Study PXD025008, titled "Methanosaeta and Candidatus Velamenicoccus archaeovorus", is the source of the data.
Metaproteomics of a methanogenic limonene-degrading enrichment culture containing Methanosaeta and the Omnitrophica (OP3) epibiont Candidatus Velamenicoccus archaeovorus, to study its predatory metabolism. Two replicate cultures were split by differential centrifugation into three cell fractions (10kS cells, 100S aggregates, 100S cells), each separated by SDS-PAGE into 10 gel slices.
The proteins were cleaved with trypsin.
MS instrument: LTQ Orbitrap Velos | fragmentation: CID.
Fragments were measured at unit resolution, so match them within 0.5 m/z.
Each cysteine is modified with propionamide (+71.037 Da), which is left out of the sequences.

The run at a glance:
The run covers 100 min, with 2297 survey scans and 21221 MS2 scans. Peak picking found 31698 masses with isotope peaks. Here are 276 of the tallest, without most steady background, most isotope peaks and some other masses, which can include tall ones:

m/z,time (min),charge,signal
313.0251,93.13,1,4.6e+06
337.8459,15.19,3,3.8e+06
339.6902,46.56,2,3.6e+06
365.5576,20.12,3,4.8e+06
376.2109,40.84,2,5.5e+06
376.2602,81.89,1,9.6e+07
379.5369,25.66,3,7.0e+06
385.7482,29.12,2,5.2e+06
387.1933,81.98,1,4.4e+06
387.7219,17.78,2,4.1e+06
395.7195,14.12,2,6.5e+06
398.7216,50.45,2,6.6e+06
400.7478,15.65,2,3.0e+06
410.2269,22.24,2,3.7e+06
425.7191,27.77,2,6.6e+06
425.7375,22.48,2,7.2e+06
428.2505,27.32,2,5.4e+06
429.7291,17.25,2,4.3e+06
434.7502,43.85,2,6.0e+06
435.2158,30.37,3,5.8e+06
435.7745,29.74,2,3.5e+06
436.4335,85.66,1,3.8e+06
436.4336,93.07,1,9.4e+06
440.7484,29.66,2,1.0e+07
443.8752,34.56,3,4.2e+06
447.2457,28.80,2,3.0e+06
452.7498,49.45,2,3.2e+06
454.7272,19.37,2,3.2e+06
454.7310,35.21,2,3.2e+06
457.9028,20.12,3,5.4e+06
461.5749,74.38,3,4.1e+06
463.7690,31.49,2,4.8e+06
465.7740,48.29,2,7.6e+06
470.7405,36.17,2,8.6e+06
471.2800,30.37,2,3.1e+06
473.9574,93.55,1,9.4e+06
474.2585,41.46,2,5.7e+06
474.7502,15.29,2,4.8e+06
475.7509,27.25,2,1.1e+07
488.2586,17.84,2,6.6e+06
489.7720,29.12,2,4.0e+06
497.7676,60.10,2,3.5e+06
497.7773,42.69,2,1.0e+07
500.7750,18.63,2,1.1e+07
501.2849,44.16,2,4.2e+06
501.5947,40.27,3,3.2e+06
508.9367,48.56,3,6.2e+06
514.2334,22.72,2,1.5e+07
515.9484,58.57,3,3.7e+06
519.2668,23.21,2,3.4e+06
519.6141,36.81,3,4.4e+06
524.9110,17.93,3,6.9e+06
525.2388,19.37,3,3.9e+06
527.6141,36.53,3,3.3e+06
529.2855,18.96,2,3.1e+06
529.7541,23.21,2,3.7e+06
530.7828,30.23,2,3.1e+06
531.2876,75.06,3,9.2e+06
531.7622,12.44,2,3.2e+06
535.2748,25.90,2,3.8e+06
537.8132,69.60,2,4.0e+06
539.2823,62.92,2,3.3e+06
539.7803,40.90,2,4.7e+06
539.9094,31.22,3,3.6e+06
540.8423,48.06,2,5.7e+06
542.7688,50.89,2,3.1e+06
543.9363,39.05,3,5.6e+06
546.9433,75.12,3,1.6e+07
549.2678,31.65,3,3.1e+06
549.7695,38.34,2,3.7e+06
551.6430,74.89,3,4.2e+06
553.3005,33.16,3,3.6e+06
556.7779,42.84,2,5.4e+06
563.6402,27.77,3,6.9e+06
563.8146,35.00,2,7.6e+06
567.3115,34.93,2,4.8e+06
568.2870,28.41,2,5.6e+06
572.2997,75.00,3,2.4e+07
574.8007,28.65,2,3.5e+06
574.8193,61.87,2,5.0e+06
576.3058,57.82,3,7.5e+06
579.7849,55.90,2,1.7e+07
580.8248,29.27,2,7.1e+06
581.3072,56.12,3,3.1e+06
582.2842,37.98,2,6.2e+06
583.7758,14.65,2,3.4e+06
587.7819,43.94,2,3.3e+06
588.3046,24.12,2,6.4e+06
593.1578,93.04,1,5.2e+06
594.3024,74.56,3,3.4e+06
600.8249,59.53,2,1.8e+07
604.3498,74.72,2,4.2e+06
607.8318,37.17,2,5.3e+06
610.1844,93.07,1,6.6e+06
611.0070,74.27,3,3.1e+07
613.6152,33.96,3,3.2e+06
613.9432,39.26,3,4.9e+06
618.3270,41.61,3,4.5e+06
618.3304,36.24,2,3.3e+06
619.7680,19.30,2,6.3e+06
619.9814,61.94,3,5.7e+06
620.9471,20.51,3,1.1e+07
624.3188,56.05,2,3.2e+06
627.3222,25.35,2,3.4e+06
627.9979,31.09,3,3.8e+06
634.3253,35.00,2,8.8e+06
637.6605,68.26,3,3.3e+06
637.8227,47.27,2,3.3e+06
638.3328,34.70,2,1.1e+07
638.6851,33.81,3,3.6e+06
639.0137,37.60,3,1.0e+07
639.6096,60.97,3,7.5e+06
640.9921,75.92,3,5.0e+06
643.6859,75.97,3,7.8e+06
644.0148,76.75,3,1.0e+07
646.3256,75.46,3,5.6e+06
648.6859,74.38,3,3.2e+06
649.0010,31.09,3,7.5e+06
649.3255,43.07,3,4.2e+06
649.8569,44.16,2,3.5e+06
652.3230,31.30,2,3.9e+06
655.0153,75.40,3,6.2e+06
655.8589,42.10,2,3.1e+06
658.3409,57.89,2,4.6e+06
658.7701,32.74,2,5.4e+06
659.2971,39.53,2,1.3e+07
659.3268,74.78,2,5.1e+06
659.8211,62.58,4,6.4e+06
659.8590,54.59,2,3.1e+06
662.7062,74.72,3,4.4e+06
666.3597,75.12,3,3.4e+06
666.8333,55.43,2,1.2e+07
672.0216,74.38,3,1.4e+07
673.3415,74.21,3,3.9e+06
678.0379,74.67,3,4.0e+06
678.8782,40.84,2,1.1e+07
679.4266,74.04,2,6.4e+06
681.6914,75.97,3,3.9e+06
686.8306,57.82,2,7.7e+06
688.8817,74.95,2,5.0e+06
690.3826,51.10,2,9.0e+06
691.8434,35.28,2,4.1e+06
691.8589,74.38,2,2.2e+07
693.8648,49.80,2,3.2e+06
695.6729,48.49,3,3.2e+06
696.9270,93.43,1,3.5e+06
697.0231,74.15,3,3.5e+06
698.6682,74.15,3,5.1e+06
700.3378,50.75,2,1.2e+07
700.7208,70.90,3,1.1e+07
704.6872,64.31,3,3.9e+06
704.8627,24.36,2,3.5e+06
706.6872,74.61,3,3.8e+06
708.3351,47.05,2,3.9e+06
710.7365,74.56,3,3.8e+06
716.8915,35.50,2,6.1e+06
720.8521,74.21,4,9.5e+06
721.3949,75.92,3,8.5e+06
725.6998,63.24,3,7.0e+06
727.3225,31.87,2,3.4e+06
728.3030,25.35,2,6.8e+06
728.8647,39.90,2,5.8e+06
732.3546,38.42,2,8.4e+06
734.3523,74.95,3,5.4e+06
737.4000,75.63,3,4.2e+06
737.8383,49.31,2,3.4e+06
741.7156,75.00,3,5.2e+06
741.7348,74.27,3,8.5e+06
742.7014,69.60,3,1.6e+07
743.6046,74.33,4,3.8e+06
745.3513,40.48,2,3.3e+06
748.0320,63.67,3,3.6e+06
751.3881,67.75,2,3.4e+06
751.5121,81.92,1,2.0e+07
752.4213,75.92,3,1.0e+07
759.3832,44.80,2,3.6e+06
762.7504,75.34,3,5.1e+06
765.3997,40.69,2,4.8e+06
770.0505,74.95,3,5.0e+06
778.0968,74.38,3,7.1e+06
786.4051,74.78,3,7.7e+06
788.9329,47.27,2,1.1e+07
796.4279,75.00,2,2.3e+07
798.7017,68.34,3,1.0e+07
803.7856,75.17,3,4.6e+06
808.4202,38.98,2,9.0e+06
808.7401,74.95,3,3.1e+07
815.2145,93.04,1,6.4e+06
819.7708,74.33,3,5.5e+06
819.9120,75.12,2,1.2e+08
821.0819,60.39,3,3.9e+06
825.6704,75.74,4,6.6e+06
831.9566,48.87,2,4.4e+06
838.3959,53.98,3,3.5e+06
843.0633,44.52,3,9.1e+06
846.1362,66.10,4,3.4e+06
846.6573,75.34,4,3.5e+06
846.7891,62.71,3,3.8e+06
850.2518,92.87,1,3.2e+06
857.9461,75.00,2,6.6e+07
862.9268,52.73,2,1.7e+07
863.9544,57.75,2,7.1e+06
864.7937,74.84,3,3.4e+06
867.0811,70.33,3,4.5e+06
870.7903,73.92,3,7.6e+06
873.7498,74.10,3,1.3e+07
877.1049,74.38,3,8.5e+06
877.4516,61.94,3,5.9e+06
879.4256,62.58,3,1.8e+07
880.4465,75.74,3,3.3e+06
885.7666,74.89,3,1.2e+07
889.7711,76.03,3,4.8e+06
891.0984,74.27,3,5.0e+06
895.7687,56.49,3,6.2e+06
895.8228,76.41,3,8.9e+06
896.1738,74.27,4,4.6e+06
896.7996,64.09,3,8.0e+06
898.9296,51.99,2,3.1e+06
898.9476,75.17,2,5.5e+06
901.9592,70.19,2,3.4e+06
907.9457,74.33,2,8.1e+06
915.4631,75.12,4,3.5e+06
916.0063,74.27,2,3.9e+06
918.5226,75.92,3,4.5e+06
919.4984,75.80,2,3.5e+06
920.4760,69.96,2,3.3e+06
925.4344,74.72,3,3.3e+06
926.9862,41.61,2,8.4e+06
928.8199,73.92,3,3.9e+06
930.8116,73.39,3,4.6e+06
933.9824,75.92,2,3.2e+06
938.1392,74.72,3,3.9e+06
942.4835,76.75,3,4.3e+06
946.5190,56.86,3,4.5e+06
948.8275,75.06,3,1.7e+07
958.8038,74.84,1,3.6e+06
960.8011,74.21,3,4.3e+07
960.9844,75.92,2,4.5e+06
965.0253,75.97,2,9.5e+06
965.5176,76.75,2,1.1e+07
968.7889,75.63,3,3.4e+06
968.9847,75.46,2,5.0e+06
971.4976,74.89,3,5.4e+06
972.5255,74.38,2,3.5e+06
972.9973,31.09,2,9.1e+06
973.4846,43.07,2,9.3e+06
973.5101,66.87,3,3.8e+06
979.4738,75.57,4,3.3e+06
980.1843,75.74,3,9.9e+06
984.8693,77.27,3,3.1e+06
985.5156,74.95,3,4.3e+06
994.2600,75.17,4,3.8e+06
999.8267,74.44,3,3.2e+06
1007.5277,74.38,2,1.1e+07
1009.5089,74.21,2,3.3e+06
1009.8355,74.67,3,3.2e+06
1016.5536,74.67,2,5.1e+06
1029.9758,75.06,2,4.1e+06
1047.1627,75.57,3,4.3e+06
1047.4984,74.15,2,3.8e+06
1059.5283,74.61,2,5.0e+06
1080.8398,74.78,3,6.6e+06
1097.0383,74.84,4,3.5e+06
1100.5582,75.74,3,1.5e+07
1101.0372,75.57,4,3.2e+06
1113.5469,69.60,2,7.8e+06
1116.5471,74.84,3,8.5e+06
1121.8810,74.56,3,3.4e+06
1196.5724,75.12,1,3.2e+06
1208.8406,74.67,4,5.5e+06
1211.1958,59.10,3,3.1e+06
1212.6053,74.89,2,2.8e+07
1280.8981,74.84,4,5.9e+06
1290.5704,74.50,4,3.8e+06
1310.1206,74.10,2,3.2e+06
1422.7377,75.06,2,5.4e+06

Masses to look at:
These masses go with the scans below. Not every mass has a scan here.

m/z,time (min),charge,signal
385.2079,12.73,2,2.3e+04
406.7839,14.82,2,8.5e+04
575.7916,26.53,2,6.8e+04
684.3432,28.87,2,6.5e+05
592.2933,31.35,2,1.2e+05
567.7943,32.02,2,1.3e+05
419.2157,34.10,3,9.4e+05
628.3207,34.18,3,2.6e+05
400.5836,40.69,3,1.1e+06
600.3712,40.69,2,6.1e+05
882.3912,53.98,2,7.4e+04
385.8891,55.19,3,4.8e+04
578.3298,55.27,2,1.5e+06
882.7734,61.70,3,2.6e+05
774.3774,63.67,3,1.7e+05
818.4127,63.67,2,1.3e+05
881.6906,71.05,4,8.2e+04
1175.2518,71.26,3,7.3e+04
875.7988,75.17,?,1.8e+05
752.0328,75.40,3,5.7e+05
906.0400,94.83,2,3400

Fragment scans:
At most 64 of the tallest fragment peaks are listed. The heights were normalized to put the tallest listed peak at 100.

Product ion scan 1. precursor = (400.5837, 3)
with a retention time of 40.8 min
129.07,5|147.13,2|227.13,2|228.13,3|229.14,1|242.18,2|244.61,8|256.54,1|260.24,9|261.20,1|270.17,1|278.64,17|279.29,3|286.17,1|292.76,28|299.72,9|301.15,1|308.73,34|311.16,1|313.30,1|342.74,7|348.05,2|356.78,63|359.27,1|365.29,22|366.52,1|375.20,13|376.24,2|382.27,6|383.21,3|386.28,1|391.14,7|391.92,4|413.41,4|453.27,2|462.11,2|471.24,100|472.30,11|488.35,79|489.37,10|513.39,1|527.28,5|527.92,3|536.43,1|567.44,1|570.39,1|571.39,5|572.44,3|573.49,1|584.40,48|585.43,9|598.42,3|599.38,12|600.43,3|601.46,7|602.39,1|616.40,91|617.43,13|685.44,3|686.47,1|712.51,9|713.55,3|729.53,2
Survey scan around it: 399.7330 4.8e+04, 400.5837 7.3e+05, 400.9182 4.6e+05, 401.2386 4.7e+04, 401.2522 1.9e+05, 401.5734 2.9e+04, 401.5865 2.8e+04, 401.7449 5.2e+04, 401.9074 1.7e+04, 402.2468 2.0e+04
Labelled peaks: 147.13 y1 +K | 260.24 y2 +L | 375.20 y3 +D | 488.35 y4 +L | 616.40 y5 +Q | 308.73 y5^2 | 729.53 y6 +I | 365.29 y6^2 | 584.40 b6 | 292.76 b6^2 | 712.51 b7 +Q | 356.78 b7^2 | 413.41 b8^2 +L | 598.42 y5-H2O | 599.38 y5-NH3 | 299.72 y5-H2O^2 | 382.27 b4-H2O | 453.27 b5-H2O | 471.24 b5 or b9^2 | 376.24 y3+i | 489.37 y4+i | 585.43 b6+i | 600.43 y5-NH3+i | 617.43 y5+i | 713.55 b7+i
Matches: {"KGITAIQLDLK": "99%"}

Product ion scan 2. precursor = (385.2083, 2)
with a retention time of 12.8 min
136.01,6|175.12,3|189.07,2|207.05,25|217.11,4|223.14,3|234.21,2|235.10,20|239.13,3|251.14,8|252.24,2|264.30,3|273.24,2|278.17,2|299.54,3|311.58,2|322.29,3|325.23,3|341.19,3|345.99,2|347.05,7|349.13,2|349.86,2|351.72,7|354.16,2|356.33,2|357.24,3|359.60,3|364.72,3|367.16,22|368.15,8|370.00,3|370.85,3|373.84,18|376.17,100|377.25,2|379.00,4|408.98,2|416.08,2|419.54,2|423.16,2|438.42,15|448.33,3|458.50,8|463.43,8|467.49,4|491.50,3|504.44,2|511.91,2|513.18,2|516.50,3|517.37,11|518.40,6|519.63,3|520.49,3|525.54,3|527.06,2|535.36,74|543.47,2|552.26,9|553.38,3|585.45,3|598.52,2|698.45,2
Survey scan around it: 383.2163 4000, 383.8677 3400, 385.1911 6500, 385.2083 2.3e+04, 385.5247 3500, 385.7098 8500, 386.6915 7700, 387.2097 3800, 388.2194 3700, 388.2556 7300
Labelled peaks: nothing assigned
Matches: no peptide assigned

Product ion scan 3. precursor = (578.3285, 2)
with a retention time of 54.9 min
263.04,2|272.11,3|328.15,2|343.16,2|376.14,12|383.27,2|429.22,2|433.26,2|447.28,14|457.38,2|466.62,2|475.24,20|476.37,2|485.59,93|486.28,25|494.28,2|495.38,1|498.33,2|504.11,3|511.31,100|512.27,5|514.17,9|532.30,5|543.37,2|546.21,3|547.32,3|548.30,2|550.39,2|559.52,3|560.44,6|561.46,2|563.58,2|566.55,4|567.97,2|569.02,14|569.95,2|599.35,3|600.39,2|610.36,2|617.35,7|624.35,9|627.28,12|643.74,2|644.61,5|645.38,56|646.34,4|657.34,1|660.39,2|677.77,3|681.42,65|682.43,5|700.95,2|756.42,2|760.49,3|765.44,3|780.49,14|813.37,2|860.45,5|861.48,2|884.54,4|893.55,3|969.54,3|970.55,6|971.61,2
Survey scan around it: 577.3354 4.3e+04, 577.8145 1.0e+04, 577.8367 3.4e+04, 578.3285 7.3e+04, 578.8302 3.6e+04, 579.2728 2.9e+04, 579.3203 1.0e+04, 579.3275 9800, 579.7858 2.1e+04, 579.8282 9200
Labelled peaks: 272.11 y2 +PR | 343.16 y3 +A | 511.31 y5 +PA | 624.35 y6 +I | 681.42 y7 +G | 780.49 y8 +V | 893.55 y9 +L | 263.04 b2 +FD | 376.14 b3 +L | 475.24 b4 +V | 532.30 b5 +G | 645.38 b6 +I | 884.54 b9 +PAA | 514.17 b5-H2O | 627.28 b6-H2O | 617.35 a6 | 447.28 a4 or y9^2 | 476.37 b4+i | 512.27 y5+i | 646.34 b6+i | 682.43 y7+i
Matches: {"FDLVGIPAAPR": "99%"}

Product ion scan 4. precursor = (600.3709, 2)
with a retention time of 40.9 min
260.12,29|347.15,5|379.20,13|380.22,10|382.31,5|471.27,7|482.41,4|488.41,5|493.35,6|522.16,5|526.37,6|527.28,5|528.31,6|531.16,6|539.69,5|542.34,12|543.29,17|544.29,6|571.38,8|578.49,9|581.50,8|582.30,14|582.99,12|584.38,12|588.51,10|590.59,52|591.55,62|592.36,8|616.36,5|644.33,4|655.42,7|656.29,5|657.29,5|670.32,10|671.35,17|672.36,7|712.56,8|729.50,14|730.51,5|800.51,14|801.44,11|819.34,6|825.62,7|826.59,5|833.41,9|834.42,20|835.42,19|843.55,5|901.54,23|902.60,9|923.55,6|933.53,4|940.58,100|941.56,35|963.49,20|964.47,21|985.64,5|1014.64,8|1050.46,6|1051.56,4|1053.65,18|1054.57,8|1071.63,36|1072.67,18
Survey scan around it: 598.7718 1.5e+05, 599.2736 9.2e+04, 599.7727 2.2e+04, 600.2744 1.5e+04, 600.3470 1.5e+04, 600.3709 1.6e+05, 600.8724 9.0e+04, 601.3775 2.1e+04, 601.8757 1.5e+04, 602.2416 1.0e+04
Same neutral mass as scan 1, in a different charge state and at about the same time. Recurring here: scan 1's b6, y2, y4, y5 and y6.
Labelled peaks: 260.12 y2 +LK | 488.41 y4 +LD | 616.36 y5 +Q | 729.50 y6 +I | 800.51 y7 +A | 901.54 y8 +T | 1014.64 y9 +I | 1071.63 y10 +G | 584.38 b6 | 825.62 b8 +QL | 940.58 b9 +D | 1053.65 b10 +L | 382.31 b4-H2O | 923.55 b9-NH3 | 591.55 parent-H2O^2 | 730.51 y6+i | 826.59 b8+i | 902.60 y8+i | 941.56 b9+i | 1054.57 b10+i | 1072.67 y10+i
Matches: {"KGITAIQLDLK": "99%"}

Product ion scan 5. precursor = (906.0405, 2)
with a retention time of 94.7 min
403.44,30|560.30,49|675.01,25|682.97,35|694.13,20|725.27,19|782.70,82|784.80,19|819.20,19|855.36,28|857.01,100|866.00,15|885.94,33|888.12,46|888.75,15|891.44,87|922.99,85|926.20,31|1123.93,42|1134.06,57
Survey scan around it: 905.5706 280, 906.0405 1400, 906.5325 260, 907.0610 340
Labelled peaks: nothing assigned
Matches: no confident match

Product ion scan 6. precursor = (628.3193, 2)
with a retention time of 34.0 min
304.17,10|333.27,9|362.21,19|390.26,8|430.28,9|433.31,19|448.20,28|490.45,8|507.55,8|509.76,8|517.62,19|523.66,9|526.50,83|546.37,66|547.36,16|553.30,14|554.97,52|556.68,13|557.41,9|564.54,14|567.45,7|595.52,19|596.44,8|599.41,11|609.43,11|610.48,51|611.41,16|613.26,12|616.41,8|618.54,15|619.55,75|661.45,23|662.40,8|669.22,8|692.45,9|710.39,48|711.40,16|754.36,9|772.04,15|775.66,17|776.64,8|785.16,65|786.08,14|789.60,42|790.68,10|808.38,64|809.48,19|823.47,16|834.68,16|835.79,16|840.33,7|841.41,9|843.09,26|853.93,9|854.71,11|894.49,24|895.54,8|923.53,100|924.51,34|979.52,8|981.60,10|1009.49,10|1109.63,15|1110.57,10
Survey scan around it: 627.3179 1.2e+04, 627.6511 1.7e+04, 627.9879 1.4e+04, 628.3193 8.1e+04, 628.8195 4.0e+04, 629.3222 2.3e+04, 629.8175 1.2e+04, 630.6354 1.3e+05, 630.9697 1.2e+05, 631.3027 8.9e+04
Labelled peaks: 362.21 y3 +SQK | 433.31 y4 +A | 546.37 y5 +L | 661.45 y6 +D | 808.38 y7 +F | 923.53 y8 +D | 526.50 y9^2 +K | 554.97 y10^2 +G | 333.27 b3 +FGK | 448.20 b4 +D | 710.39 b6 +FD | 823.47 b7 +L | 894.49 b8 +A | 981.60 b9 +S | 1109.63 b10 +Q | 430.28 b4-H2O | 692.45 b6-H2O | 567.45 a5 | 619.55 parent-H2O^2 | 547.36 y5+i | 662.40 y6+i | 711.40 b6+i | 809.48 y7+i | 895.54 b8+i | 924.51 y8+i | 1110.57 b10+i
Matches: {"FGKDFDLASQK": "99%"}

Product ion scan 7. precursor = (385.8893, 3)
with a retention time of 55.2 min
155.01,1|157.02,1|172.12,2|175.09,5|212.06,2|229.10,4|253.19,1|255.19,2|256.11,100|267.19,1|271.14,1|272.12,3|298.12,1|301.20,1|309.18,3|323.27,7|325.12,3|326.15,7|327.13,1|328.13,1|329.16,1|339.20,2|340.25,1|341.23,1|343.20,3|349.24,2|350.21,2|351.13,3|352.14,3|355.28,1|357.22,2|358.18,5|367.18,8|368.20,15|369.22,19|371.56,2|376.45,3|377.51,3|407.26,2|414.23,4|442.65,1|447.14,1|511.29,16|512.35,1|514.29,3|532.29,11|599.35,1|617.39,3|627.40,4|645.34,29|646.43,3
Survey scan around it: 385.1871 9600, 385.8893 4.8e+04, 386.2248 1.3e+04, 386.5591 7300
Same neutral mass as scan 3, in a different charge state and at about the same time. Shared peaks include scan 3's b5, b6, y2, y3 and y5.
Labelled peaks: 175.09 y1 +R | 272.12 y2 +P | 343.20 y3 +A | 414.23 y4 +A | 511.29 y5 +P | 256.11 y5^2 | 532.29 b5 | 645.34 b6 +I | 323.27 b6^2 | 326.15 y3-NH3 | 358.18 b3-H2O | 514.29 b5-H2O | 512.35 y5+i | 646.43 b6+i
Matches: {"FDLVGIPAAPR": "99%"}

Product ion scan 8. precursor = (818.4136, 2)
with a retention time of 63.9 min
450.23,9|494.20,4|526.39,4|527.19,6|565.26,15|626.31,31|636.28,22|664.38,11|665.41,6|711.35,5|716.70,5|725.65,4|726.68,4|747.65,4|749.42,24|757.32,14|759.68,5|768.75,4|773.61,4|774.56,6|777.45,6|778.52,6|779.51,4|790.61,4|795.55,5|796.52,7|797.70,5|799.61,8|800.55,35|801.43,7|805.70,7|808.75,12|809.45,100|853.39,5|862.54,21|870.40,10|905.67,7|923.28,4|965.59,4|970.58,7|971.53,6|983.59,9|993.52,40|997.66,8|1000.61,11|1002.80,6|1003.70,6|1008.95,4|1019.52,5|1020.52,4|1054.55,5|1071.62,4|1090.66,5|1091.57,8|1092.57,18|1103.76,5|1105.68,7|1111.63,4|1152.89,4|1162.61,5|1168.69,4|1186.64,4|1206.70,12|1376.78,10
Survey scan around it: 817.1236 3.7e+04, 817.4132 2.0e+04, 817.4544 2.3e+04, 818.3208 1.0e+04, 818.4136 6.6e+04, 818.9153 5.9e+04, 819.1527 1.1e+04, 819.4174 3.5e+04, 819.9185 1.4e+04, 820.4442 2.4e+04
Labelled peaks: 450.23 y4 | 565.26 y5 +D | 636.28 y6 +A | 749.42 y7 +L | 862.54 y8 +L | 993.52 y9 +M | 1092.57 y10 +V | 1206.70 y11 +N | 1376.78 y13 +GL | 1000.61 b9 | 1071.62 b10 +A | 1186.64 b11 +D | 526.39 b5-H2O | 527.19 b5-NH3 | 626.31 b6-NH3 | 757.32 b7-NH3 | 870.40 b8-NH3 | 983.59 b9-NH3 | 1054.55 b10-NH3 | 1168.69 b11-H2O | 809.45 parent-H2O^2
Matches: {"QMGLNVMLLADSTSR": "99%"}

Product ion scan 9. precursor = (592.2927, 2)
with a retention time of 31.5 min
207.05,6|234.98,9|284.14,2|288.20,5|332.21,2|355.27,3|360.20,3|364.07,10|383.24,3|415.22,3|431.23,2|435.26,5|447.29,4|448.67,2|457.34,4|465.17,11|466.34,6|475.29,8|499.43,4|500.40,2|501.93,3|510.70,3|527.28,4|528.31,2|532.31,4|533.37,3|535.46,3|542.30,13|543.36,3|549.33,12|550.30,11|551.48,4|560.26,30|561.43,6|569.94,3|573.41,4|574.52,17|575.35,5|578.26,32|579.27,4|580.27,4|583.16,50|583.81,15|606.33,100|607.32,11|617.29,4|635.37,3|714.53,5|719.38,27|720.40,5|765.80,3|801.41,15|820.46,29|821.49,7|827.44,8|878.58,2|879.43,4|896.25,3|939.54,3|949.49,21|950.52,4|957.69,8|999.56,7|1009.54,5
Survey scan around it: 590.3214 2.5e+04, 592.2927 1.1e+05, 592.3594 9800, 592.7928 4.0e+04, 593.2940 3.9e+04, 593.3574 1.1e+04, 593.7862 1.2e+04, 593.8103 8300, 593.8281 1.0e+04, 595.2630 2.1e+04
Labelled peaks: 288.20 y2 +LR | 435.26 y3 +M(+15.99) | 549.33 y4 +N | 606.33 y5 +G | 719.38 y6 +L | 360.20 y6^2 | 820.46 y7 +T | 949.49 y8 +E | 475.29 y8^2 | 234.98 b2 +YA | 364.07 b3 +E | 465.17 b4 +T | 578.26 b5 +L | 635.37 b6 +G | 1009.54 b9 +NM(+15.99)L | 532.31 y4-NH3 | 447.29 b4-H2O | 560.26 b5-H2O | 617.29 b6-H2O | 879.43 b8-NH3 | 207.05 a2 | 583.16 parent-H2O^2 | 561.43 b5-H2O+i | 579.27 b5+i | 607.32 y5+i | 720.40 y6+i | 821.49 y7+i | 950.52 y8+i
Matches: {"YAETLGNM(+15.99)LR": "99%"}

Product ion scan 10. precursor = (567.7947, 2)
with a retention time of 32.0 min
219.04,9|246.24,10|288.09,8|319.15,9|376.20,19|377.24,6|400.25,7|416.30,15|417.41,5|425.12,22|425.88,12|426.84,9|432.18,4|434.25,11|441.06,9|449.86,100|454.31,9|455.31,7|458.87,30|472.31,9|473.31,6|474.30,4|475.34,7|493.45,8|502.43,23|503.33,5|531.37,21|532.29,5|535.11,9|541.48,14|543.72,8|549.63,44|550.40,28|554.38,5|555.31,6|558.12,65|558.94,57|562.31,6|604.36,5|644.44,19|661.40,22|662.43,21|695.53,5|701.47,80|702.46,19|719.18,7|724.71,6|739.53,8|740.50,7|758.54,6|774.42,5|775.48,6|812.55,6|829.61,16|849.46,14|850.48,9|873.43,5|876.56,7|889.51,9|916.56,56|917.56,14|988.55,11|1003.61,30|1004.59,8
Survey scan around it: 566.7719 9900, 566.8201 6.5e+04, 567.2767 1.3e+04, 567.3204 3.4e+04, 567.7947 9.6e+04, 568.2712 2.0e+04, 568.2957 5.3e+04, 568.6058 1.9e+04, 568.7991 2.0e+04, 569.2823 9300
Labelled peaks: 246.24 y2 +VK | 416.30 y4 +AV | 531.37 y5 +D | 644.44 y6 +L | 701.47 y7 +G | 829.61 y8 +Q | 916.56 y9 +S | 458.87 y9^2 | 1003.61 y10 +S | 502.43 y10^2 | 219.04 b2 +MS | 434.25 b4 +SQ | 604.36 b6 +GL | 889.51 b9 +DAV | 988.55 b10 +V | 812.55 y8-NH3 | 449.86 y9-H2O^2 | 288.09 b3-H2O | 417.41 y4+i | 532.29 y5+i | 702.46 y7+i | 917.56 y9+i | 1004.59 y10+i
Matches: {"MSSQGLDAVVK": "99%"}

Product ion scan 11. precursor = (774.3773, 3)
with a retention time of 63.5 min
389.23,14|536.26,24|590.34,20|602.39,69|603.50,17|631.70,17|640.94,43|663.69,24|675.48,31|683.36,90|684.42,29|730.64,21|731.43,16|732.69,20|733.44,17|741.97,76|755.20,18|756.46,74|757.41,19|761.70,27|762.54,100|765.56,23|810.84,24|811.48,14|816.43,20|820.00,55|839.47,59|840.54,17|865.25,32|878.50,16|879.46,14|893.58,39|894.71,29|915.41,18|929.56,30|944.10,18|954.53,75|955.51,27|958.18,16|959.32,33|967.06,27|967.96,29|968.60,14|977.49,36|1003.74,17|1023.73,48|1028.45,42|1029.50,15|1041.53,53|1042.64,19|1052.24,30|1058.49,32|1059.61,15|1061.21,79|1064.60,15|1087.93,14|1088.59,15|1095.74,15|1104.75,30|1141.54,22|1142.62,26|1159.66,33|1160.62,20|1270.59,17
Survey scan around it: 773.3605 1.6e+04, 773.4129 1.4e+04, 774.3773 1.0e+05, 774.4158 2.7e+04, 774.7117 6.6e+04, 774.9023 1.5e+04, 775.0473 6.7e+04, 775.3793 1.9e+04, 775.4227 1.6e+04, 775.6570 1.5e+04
Labelled peaks: 389.23 y3 +IEK | 536.26 y4 +F | 683.36 y5 +F | 839.47 y7 +GV | 954.53 y8 +D | 1041.53 y9 +S | 1142.62 y10 +T | 967.96 y17^2 | 1003.74 y18^2 +A | 1061.21 y19^2 +D | 1104.75 y20^2 +S | 878.50 b8 | 977.49 b9 +V | 1064.60 b10 +S | 590.34 b11^2 +D | 640.94 b12^2 +T | 741.97 b14^2 +SD | 820.00 b16^2 +GV | 893.58 b17^2 +F | 967.06 b18^2 +F | 1023.73 b19^2 +I | 1087.93 b20^2 +E | 675.48 b13-H2O^2 | 810.84 b16-H2O^2 | 958.18 b18-H2O^2 | 840.54 y7+i | 955.51 y8+i | 1042.64 y9+i
Matches: {"ISDAFDKTVSDTSDGVFFIEK": "99%"}

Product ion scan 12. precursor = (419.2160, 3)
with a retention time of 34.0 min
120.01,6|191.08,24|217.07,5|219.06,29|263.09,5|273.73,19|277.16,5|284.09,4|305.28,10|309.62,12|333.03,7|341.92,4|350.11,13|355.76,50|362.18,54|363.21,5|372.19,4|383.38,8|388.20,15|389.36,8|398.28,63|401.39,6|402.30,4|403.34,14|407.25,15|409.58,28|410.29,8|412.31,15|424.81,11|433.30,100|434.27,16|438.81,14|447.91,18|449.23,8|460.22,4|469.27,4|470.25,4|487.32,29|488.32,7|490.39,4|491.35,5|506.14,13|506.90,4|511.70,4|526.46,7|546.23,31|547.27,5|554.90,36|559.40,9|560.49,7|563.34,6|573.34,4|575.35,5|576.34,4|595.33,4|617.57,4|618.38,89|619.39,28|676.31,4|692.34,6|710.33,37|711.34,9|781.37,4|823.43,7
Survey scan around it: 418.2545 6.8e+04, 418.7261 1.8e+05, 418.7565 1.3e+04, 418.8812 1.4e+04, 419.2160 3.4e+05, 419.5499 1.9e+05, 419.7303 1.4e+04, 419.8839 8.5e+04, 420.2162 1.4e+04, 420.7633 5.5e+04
Same neutral mass as scan 6, at another charge and at about the same time. The peaks in common include that scan's b3, b6, b7, y3, y4, y5, y9^2 and y10^2.
Labelled peaks: 362.18 y3 +SQK | 433.30 y4 +A | 546.23 y5 +L | 273.73 y5^2 | 526.46 y9^2 | 554.90 y10^2 +G | 333.03 b3 +FGK | 595.33 b5 +DF | 710.33 b6 +D | 355.76 b6^2 | 823.43 b7 +L | 412.31 b7^2 | 447.91 b8^2 +A | 491.35 b9^2 +S | 403.34 b7-H2O^2 | 438.81 b8-H2O^2 | 305.28 a3 | 363.21 y3+i | 434.27 y4+i | 547.27 y5+i | 711.34 b6+i
Matches: {"FGKDFDLASQK": "99%"}

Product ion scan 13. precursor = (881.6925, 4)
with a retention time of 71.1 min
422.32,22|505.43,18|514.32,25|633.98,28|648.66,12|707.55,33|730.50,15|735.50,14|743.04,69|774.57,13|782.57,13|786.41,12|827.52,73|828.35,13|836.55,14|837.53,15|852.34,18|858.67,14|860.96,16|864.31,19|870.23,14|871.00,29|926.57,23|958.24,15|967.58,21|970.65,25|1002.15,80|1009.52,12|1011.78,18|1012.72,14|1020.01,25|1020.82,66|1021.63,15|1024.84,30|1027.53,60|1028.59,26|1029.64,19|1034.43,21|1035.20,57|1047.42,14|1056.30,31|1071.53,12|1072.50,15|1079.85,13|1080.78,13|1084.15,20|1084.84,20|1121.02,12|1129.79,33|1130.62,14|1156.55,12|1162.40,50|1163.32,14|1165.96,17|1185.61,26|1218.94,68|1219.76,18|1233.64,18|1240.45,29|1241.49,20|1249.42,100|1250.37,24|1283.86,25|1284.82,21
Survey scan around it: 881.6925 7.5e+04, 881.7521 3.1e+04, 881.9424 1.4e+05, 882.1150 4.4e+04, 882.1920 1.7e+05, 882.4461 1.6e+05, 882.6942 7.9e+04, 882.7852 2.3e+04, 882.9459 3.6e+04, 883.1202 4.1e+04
Labelled peaks: 422.32 y3 +FQK | 782.57 y6 +NFV | 970.65 y8 +GM | 1071.53 y9 +T | 1185.61 y10 +N | 1020.82 y19^2 | 1056.30 y20^2 +A | 1129.79 y21^2 +F | 1249.42 y24^2 +PAA | 827.52 b10 | 926.57 b11 +V | 1027.53 b12 +T | 514.32 b12^2 | 633.98 b15^2 +PAA | 707.55 b16^2 +F | 743.04 b17^2 +A | 1084.15 b24^2 | 1009.52 b12-H2O | 828.35 b10+i | 1028.59 b12+i
Matches: {"AGGHSFGGVGVTPAAFAPQATAITTANTGMNFVFQK": "90%"}

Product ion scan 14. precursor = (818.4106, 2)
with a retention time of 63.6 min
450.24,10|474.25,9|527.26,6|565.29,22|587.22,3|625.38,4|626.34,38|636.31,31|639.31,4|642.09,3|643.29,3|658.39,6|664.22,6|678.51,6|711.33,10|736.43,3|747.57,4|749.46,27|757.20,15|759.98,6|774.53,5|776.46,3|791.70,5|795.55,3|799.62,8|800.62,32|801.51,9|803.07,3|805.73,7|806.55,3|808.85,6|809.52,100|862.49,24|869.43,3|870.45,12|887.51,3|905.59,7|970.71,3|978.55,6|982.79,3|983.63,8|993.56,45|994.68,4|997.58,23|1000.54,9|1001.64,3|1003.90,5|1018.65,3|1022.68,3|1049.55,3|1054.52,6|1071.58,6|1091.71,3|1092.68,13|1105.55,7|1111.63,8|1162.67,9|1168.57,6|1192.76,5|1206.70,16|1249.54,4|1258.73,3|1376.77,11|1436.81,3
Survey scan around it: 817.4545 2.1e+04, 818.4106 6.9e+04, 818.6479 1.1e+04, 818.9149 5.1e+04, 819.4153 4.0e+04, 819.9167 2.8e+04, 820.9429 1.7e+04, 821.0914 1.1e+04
The same precursor as scan 8 and at about the same time. Shared peaks include that scan's y5, y6, y7, y8, y9, y10, y11 and y13.
Labelled peaks: 450.24 y4 | 565.29 y5 +D | 636.31 y6 +A | 749.46 y7 +L | 862.49 y8 +L | 993.56 y9 +M | 1092.68 y10 +V | 1206.70 y11 +N | 1376.77 y13 +GL | 643.29 b6 | 774.53 b7 +M | 887.51 b8 +L | 1000.54 b9 +L | 1071.58 b10 +A | 527.26 b5-NH3 | 625.38 b6-H2O | 626.34 b6-NH3 | 869.43 b8-H2O | 870.45 b8-NH3 | 983.63 b9-NH3 | 1054.52 b10-NH3 | 1168.57 b11-H2O | 809.52 parent-H2O^2 | 994.68 y9+i | 1001.64 b9+i
Matches: {"QMGLNVMLLADSTSR": "99%"}

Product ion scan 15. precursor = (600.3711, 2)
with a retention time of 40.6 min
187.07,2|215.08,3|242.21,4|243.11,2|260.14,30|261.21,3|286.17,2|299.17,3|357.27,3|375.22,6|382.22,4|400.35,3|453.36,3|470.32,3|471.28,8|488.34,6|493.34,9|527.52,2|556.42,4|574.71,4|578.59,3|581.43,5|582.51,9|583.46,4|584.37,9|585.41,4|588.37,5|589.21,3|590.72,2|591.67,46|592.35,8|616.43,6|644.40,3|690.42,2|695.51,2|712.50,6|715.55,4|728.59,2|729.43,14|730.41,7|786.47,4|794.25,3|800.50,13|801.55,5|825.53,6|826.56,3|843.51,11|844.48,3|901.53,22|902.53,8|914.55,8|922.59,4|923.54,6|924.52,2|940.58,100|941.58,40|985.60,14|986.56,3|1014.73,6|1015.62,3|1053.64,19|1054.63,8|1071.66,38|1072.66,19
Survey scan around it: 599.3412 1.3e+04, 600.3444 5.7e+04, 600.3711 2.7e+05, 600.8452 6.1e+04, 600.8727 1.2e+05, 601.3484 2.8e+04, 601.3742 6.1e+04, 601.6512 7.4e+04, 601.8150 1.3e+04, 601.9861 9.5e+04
Same precursor as scan 4 and at about the same time. The peaks in common include that scan's y2, y4, y5, y6, y7, y8, y9 and y10.
Labelled peaks: 260.14 y2 +LK | 375.22 y3 +D | 488.34 y4 +L | 616.43 y5 +Q | 729.43 y6 +I | 800.50 y7 +A | 901.53 y8 +T | 1014.73 y9 +I | 1071.66 y10 +G | 299.17 b3 +KGI | 400.35 b4 +T | 584.37 b6 +AI | 825.53 b8 +QL | 940.58 b9 +D | 1053.64 b10 +L | 242.21 y2-H2O | 470.32 y4-H2O | 382.22 b4-H2O | 453.36 b5-H2O | 922.59 b9-H2O | 923.54 b9-NH3 | 556.42 a6 | 591.67 parent-H2O^2 | 585.41 b6+i | 730.41 y6+i | 801.55 y7+i | 826.56 b8+i | 902.53 y8+i | 924.52 b9-NH3+i | 941.58 b9+i | 1015.62 y9+i | 1072.66 y10+i
Matches: {"KGITAIQLDLK": "99%"}

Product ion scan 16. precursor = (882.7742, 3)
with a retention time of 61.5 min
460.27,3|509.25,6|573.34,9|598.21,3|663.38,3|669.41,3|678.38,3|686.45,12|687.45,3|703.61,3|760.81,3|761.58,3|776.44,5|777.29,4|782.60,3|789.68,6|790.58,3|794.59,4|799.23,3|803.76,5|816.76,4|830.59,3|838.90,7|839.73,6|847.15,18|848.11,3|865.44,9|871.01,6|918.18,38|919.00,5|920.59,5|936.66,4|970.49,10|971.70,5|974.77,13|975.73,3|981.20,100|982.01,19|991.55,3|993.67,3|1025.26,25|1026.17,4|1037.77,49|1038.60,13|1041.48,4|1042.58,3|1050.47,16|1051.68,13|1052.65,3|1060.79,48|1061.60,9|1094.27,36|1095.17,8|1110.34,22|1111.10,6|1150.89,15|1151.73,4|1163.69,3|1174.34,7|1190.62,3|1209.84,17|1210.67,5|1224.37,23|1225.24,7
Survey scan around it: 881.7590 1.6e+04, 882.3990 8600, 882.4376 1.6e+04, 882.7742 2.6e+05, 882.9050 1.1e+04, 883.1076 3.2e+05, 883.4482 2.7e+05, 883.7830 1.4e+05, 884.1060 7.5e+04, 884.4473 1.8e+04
Labelled peaks: nothing assigned
Matches: none found

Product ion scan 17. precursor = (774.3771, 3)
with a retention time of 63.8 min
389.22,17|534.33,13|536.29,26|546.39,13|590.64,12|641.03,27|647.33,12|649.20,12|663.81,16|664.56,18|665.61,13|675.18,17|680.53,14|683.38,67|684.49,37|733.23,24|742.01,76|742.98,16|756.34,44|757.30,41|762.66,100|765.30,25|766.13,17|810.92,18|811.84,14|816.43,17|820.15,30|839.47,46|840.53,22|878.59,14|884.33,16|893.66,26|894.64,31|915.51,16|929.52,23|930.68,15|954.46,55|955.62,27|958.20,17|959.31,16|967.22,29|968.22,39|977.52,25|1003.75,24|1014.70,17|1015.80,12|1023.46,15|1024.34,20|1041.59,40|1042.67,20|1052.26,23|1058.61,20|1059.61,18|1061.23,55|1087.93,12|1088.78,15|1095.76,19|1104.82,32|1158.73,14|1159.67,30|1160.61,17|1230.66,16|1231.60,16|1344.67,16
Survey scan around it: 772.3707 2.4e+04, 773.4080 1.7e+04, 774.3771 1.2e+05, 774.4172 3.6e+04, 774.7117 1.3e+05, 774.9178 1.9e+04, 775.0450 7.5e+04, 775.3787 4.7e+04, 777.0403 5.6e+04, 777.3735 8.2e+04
The same precursor as scan 11 and at about the same time. Shared peaks include scan 11's y5, y7, y8, y9, y17^2, y18^2, y19^2 and y20^2.
Labelled peaks: 389.22 y3 +IEK | 536.29 y4 +F | 683.38 y5 +F | 839.47 y7 +GV | 954.46 y8 +D | 1041.59 y9 +S | 1344.67 y12 +SDT | 894.64 y16^2 | 968.22 y17^2 +F | 1003.75 y18^2 +A | 1061.23 y19^2 +D | 1104.82 y20^2 +S | 534.33 b5 | 649.20 b6 +D | 977.52 b9 +KTV | 641.03 b12^2 +SDT | 742.01 b14^2 +SD | 820.15 b16^2 +GV | 893.66 b17^2 +F | 967.22 b18^2 +F | 1087.93 b20^2 +IE | 810.92 b16-H2O^2 | 1014.70 b19-H2O^2 | 1023.46 b19^2 or y9-H2O | 840.53 y7+i | 955.62 y8+i | 1042.67 y9+i
Matches: {"ISDAFDKTVSDTSDGVFFIEK": "99%"}

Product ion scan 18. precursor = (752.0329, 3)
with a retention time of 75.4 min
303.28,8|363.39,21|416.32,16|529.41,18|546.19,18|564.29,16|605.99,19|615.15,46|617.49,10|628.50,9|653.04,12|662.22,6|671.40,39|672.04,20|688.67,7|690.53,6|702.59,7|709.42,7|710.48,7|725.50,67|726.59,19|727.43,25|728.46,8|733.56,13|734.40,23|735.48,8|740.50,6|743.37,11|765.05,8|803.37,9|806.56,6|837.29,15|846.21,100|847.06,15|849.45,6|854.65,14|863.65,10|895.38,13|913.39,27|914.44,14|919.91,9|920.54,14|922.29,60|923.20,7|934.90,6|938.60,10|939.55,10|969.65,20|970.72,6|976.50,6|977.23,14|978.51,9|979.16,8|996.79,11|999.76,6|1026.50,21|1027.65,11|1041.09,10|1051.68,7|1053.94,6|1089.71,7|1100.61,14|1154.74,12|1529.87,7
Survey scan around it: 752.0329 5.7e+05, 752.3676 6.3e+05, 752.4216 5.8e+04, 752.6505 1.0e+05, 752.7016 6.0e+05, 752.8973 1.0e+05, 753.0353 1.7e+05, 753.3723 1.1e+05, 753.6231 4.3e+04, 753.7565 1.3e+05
Labelled peaks: 303.28 y2 +QR | 416.32 y3 +L | 529.41 y4 +L | 628.50 y5 +V | 725.50 y6 +P | 363.39 y6^2 | 854.65 y7 +E | 969.65 y8 +D | 1100.61 y9 +M | 615.15 y10^2 +Q | 671.40 y11^2 +L | 846.21 y13^2 +YW | 996.79 y16^2 +DSV | 564.29 b5 | 727.43 b6 +Y | 913.39 b7 +W | 1026.50 b8 +L | 1529.87 b12 | 863.65 b14^2 +PV | 919.91 b15^2 +L | 976.50 b16^2 +L | 605.99 y10-H2O^2 | 546.19 b5-H2O | 709.42 b6-H2O | 895.38 b7-H2O or y14^2 | 726.59 y6+i | 728.46 b6+i | 914.44 b7+i | 970.72 y8+i | 1027.65 b8+i
Matches: {"DFDSVYWLQMDEPVLLQR": "99%"}

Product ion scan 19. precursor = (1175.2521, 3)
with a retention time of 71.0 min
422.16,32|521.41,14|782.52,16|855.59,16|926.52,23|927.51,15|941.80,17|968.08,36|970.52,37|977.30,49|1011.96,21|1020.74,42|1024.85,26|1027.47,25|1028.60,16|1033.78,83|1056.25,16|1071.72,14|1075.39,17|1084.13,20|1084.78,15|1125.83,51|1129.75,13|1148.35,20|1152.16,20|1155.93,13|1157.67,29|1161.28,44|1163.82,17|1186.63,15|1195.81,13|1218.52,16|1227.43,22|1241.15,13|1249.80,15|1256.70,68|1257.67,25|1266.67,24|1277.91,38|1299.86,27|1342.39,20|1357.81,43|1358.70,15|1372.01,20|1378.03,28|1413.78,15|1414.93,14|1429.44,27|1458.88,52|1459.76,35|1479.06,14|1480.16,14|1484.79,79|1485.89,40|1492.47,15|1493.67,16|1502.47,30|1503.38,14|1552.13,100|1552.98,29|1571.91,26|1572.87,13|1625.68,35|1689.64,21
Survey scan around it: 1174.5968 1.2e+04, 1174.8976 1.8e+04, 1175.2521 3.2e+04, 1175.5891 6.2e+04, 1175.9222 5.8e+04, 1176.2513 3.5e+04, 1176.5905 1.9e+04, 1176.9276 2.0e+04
Same neutral mass as scan 13, at another charge and at about the same time. Shared peaks include that scan's b24^2, y3, y6, y8, y9, y19^2, y20^2 and y21^2.
Labelled peaks: 422.16 y3 +FQK | 521.41 y4 +V | 782.52 y6 +NF | 970.52 y8 +GM | 1071.72 y9 +T | 1256.70 y11 +AN | 1357.81 y12 +T | 1458.88 y13 +T | 1571.91 y14 +I | 1020.74 y19^2 | 1056.25 y20^2 +A | 1129.75 y21^2 +F | 1299.86 y25^2 | 1378.03 y27^2 +GV | 926.52 b11 | 1027.47 b12 +T | 1195.81 b14 +PA | 1266.67 b15 +A | 1413.78 b16 +F | 1484.79 b17 +A | 855.59 b19^2 +PQ | 941.80 b21^2 +AT | 977.30 b22^2 +A | 1033.78 b23^2 +I | 1084.13 b24^2 +T | 1227.43 b27^2 +TAN | 1277.91 b28^2 +T | 1372.01 b30^2 +GM | 1502.47 b32^2 +NF | 1552.13 b33^2 +V | 1625.68 b34^2 +F | 968.08 b22-H2O^2 | 1125.83 b25-H2O^2 | 1161.28 b26-H2O^2 | 1689.64 b35^2 or y34-H2O^2 | 927.51 b11+i | 1028.60 b12+i | 1257.67 y11+i | 1358.70 y12+i | 1414.93 b16+i | 1459.76 y13+i | 1485.89 b17+i | 1572.87 y14+i
Matches: {"AGGHSFGGVGVTPAAFAPQATAITTANTGMNFVFQK": "99%"}

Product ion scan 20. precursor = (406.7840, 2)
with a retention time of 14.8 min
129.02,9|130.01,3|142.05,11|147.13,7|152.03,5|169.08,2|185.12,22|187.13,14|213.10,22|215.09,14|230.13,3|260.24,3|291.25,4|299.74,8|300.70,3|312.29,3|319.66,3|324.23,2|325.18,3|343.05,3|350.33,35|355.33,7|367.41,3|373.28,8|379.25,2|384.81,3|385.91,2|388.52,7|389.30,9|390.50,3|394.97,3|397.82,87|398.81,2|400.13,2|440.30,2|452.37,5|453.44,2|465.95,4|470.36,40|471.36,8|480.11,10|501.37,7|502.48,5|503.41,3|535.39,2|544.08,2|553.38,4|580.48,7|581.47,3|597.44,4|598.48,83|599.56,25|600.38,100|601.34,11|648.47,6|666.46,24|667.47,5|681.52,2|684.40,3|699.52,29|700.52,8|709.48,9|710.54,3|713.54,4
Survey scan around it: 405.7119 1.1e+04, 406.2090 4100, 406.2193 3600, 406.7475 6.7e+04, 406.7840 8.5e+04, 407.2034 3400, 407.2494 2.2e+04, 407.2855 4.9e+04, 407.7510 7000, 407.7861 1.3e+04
Labelled peaks: 147.13 y1 +K | 260.24 y2 +I | 373.28 y3 +L | 470.36 y4 +P | 598.48 y5 +K | 299.74 y5^2 | 699.52 y6 +T | 350.33 y6^2 | 215.09 b2 +LT | 440.30 b4 +KP | 553.38 b5 +L | 666.46 b6 +I | 129.02 y1-H2O | 355.33 y3-H2O | 452.37 y4-H2O | 580.48 y5-H2O | 681.52 y6-H2O | 325.18 b3-H2O | 535.39 b5-H2O | 648.47 b6-H2O | 187.13 a2 | 397.82 parent-H2O^2 | 471.36 y4+i | 599.56 y5+i | 667.47 b6+i | 700.52 y6+i
Matches: {"LTKPLIK": "95%"}

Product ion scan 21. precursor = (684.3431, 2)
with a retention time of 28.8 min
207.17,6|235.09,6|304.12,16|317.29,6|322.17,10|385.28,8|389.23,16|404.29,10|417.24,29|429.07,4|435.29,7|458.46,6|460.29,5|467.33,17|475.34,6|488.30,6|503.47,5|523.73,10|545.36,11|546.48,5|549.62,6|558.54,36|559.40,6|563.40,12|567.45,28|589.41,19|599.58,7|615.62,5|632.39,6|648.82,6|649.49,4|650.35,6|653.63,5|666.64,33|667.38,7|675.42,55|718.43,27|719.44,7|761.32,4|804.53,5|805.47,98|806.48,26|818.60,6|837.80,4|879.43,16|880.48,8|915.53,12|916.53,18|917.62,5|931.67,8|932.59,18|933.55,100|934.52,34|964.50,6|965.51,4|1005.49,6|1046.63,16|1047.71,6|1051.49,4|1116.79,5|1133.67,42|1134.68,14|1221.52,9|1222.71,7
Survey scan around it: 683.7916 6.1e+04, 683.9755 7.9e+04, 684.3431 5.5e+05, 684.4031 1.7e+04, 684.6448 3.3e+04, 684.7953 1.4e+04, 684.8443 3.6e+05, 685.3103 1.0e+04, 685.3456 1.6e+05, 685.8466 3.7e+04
Labelled peaks: 317.29 y3 +GLK | 404.29 y4 +S | 475.34 y5 +A | 589.41 y6 +N | 718.43 y7 +E | 805.47 y8 +S | 933.55 y9 +Q | 467.33 y9^2 | 1046.63 y10 +I | 523.73 y10^2 | 1133.67 y11 +S | 567.45 y11^2 | 648.82 y12^2 +Y | 235.09 b2 +AY | 322.17 b3 +S | 435.29 b4 +I | 563.40 b5 +Q | 650.35 b6 +S | 964.50 b9 +ENA | 1051.49 b10 +S | 1221.52 b12 +GL | 915.53 y9-H2O | 916.53 y9-NH3 | 558.54 y11-H2O^2 | 304.12 b3-H2O | 417.24 b4-H2O | 545.36 b5-H2O | 632.39 b6-H2O | 761.32 b7-H2O | 207.17 a2 | 675.42 parent-H2O^2 | 546.48 b5-H2O+i | 719.44 y7+i | 806.48 y8+i | 917.62 y9-NH3+i | 934.52 y9+i | 965.51 b9+i | 1047.71 y10+i | 1134.68 y11+i | 1222.71 b12+i
Matches: {"AYSIQSENASGLK": "99%"}

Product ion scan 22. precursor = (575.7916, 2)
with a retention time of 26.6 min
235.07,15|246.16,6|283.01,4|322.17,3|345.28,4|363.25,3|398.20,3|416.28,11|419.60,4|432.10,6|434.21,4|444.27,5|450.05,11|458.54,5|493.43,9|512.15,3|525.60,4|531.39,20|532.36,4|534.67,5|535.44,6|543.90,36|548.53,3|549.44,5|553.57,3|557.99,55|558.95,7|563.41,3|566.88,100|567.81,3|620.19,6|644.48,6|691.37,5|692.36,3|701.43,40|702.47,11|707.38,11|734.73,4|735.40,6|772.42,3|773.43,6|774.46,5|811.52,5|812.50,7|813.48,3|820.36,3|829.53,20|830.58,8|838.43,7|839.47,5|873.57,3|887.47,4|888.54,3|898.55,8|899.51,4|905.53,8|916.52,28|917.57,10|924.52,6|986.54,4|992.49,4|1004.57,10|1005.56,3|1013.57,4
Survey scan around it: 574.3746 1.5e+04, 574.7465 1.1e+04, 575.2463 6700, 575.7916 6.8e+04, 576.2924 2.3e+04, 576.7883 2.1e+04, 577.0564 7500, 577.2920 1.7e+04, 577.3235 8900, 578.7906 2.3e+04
Against scan 10, the neutral mass is about 15.99 Da heavier. Shared peaks include that scan's y2, y4, y5, y6, y7, y8 and y9. Shifted by that mass: that scan's b2 to 235.07, b9 to 905.53, b10 to 1004.57.
Labelled peaks: 246.16 y2 +VK | 345.28 y3 +V | 416.28 y4 +A | 531.39 y5 +D | 644.48 y6 +L | 701.43 y7 +G | 829.53 y8 +Q | 916.52 y9 +S | 235.07 b2 +M(+15.99)S | 322.17 b3 +S | 735.40 b7 | 905.53 b9 +AV | 1004.57 b10 +V | 811.52 y8-H2O | 812.50 y8-NH3 | 898.55 y9-H2O | 493.43 y10-H2O^2 | 432.10 b4-H2O | 887.47 b9-H2O | 707.38 a7 | 450.05 b4 or y9-H2O^2 | 566.88 parent-H2O^2 | 532.36 y5+i | 702.47 y7+i | 813.48 y8-NH3+i | 830.58 y8+i | 917.57 y9+i | 1005.56 b10+i
Matches: {"M(+15.99)SSQGLDAVVK": "99%"}

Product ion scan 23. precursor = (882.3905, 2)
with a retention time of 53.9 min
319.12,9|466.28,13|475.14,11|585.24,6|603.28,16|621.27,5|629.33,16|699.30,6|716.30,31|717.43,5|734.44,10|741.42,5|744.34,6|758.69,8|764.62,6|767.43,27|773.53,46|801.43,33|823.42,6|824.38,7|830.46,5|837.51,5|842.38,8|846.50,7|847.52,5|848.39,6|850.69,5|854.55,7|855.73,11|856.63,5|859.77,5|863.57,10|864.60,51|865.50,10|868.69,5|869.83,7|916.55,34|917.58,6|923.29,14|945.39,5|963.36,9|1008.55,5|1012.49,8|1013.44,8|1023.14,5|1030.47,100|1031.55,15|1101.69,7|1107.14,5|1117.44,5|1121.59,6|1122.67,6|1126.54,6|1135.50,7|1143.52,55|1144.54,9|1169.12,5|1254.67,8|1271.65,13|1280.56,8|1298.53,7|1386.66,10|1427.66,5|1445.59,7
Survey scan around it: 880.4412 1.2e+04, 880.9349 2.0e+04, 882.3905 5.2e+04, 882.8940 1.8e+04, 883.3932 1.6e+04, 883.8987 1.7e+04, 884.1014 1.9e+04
Labelled peaks: 319.12 y3 +TAK | 466.28 y4 +F | 629.33 y5 +Y | 744.34 y6 +D | 801.43 y7 +G | 916.55 y8 +D | 1030.47 y9 +N | 1143.52 y10 +L | 1271.65 y11 +Q | 1386.66 y12 +D | 767.43 y13^2 +F | 621.27 b5 | 734.44 b6 +L | 848.39 b7 +N | 963.36 b8 +D | 1135.50 b10 +GD | 1298.53 b11 +Y | 1445.59 b12 +F | 1012.49 y9-H2O | 1013.44 y9-NH3 | 1126.54 y10-NH3 | 1254.67 y11-NH3 | 475.14 b4-H2O | 603.28 b5-H2O | 716.30 b6-H2O | 830.46 b7-H2O | 945.39 b8-H2O | 1117.44 b10-H2O | 1280.56 b11-H2O | 1427.66 b12-H2O | 917.58 y8+i | 1031.55 y9+i | 1144.54 y10+i
Matches: {"ETFDQLNDGDYFTAK": "99%"}

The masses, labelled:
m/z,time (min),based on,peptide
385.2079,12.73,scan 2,not assigned
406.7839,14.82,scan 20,LTKPLIK
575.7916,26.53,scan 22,M(+15.99)SSQGLDAVVK
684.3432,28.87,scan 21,AYSIQSENASGLK
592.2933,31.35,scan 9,YAETLGNM(+15.99)LR
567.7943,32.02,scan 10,MSSQGLDAVVK
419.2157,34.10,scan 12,FGKDFDLASQK
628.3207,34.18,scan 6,FGKDFDLASQK
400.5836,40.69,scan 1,KGITAIQLDLK
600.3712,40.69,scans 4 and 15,KGITAIQLDLK
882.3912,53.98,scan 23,ETFDQLNDGDYFTAK
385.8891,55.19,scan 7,FDLVGIPAAPR
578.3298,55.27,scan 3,FDLVGIPAAPR
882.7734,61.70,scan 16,not assigned
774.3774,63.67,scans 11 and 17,ISDAFDKTVSDTSDGVFFIEK
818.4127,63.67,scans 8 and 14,QMGLNVMLLADSTSR
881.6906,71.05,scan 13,AGGHSFGGVGVTPAAFAPQATAITTANTGMNFVFQK
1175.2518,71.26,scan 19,AGGHSFGGVGVTPAAFAPQATAITTANTGMNFVFQK
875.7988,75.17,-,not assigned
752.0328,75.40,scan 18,DFDSVYWLQMDEPVLLQR
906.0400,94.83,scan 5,not assigned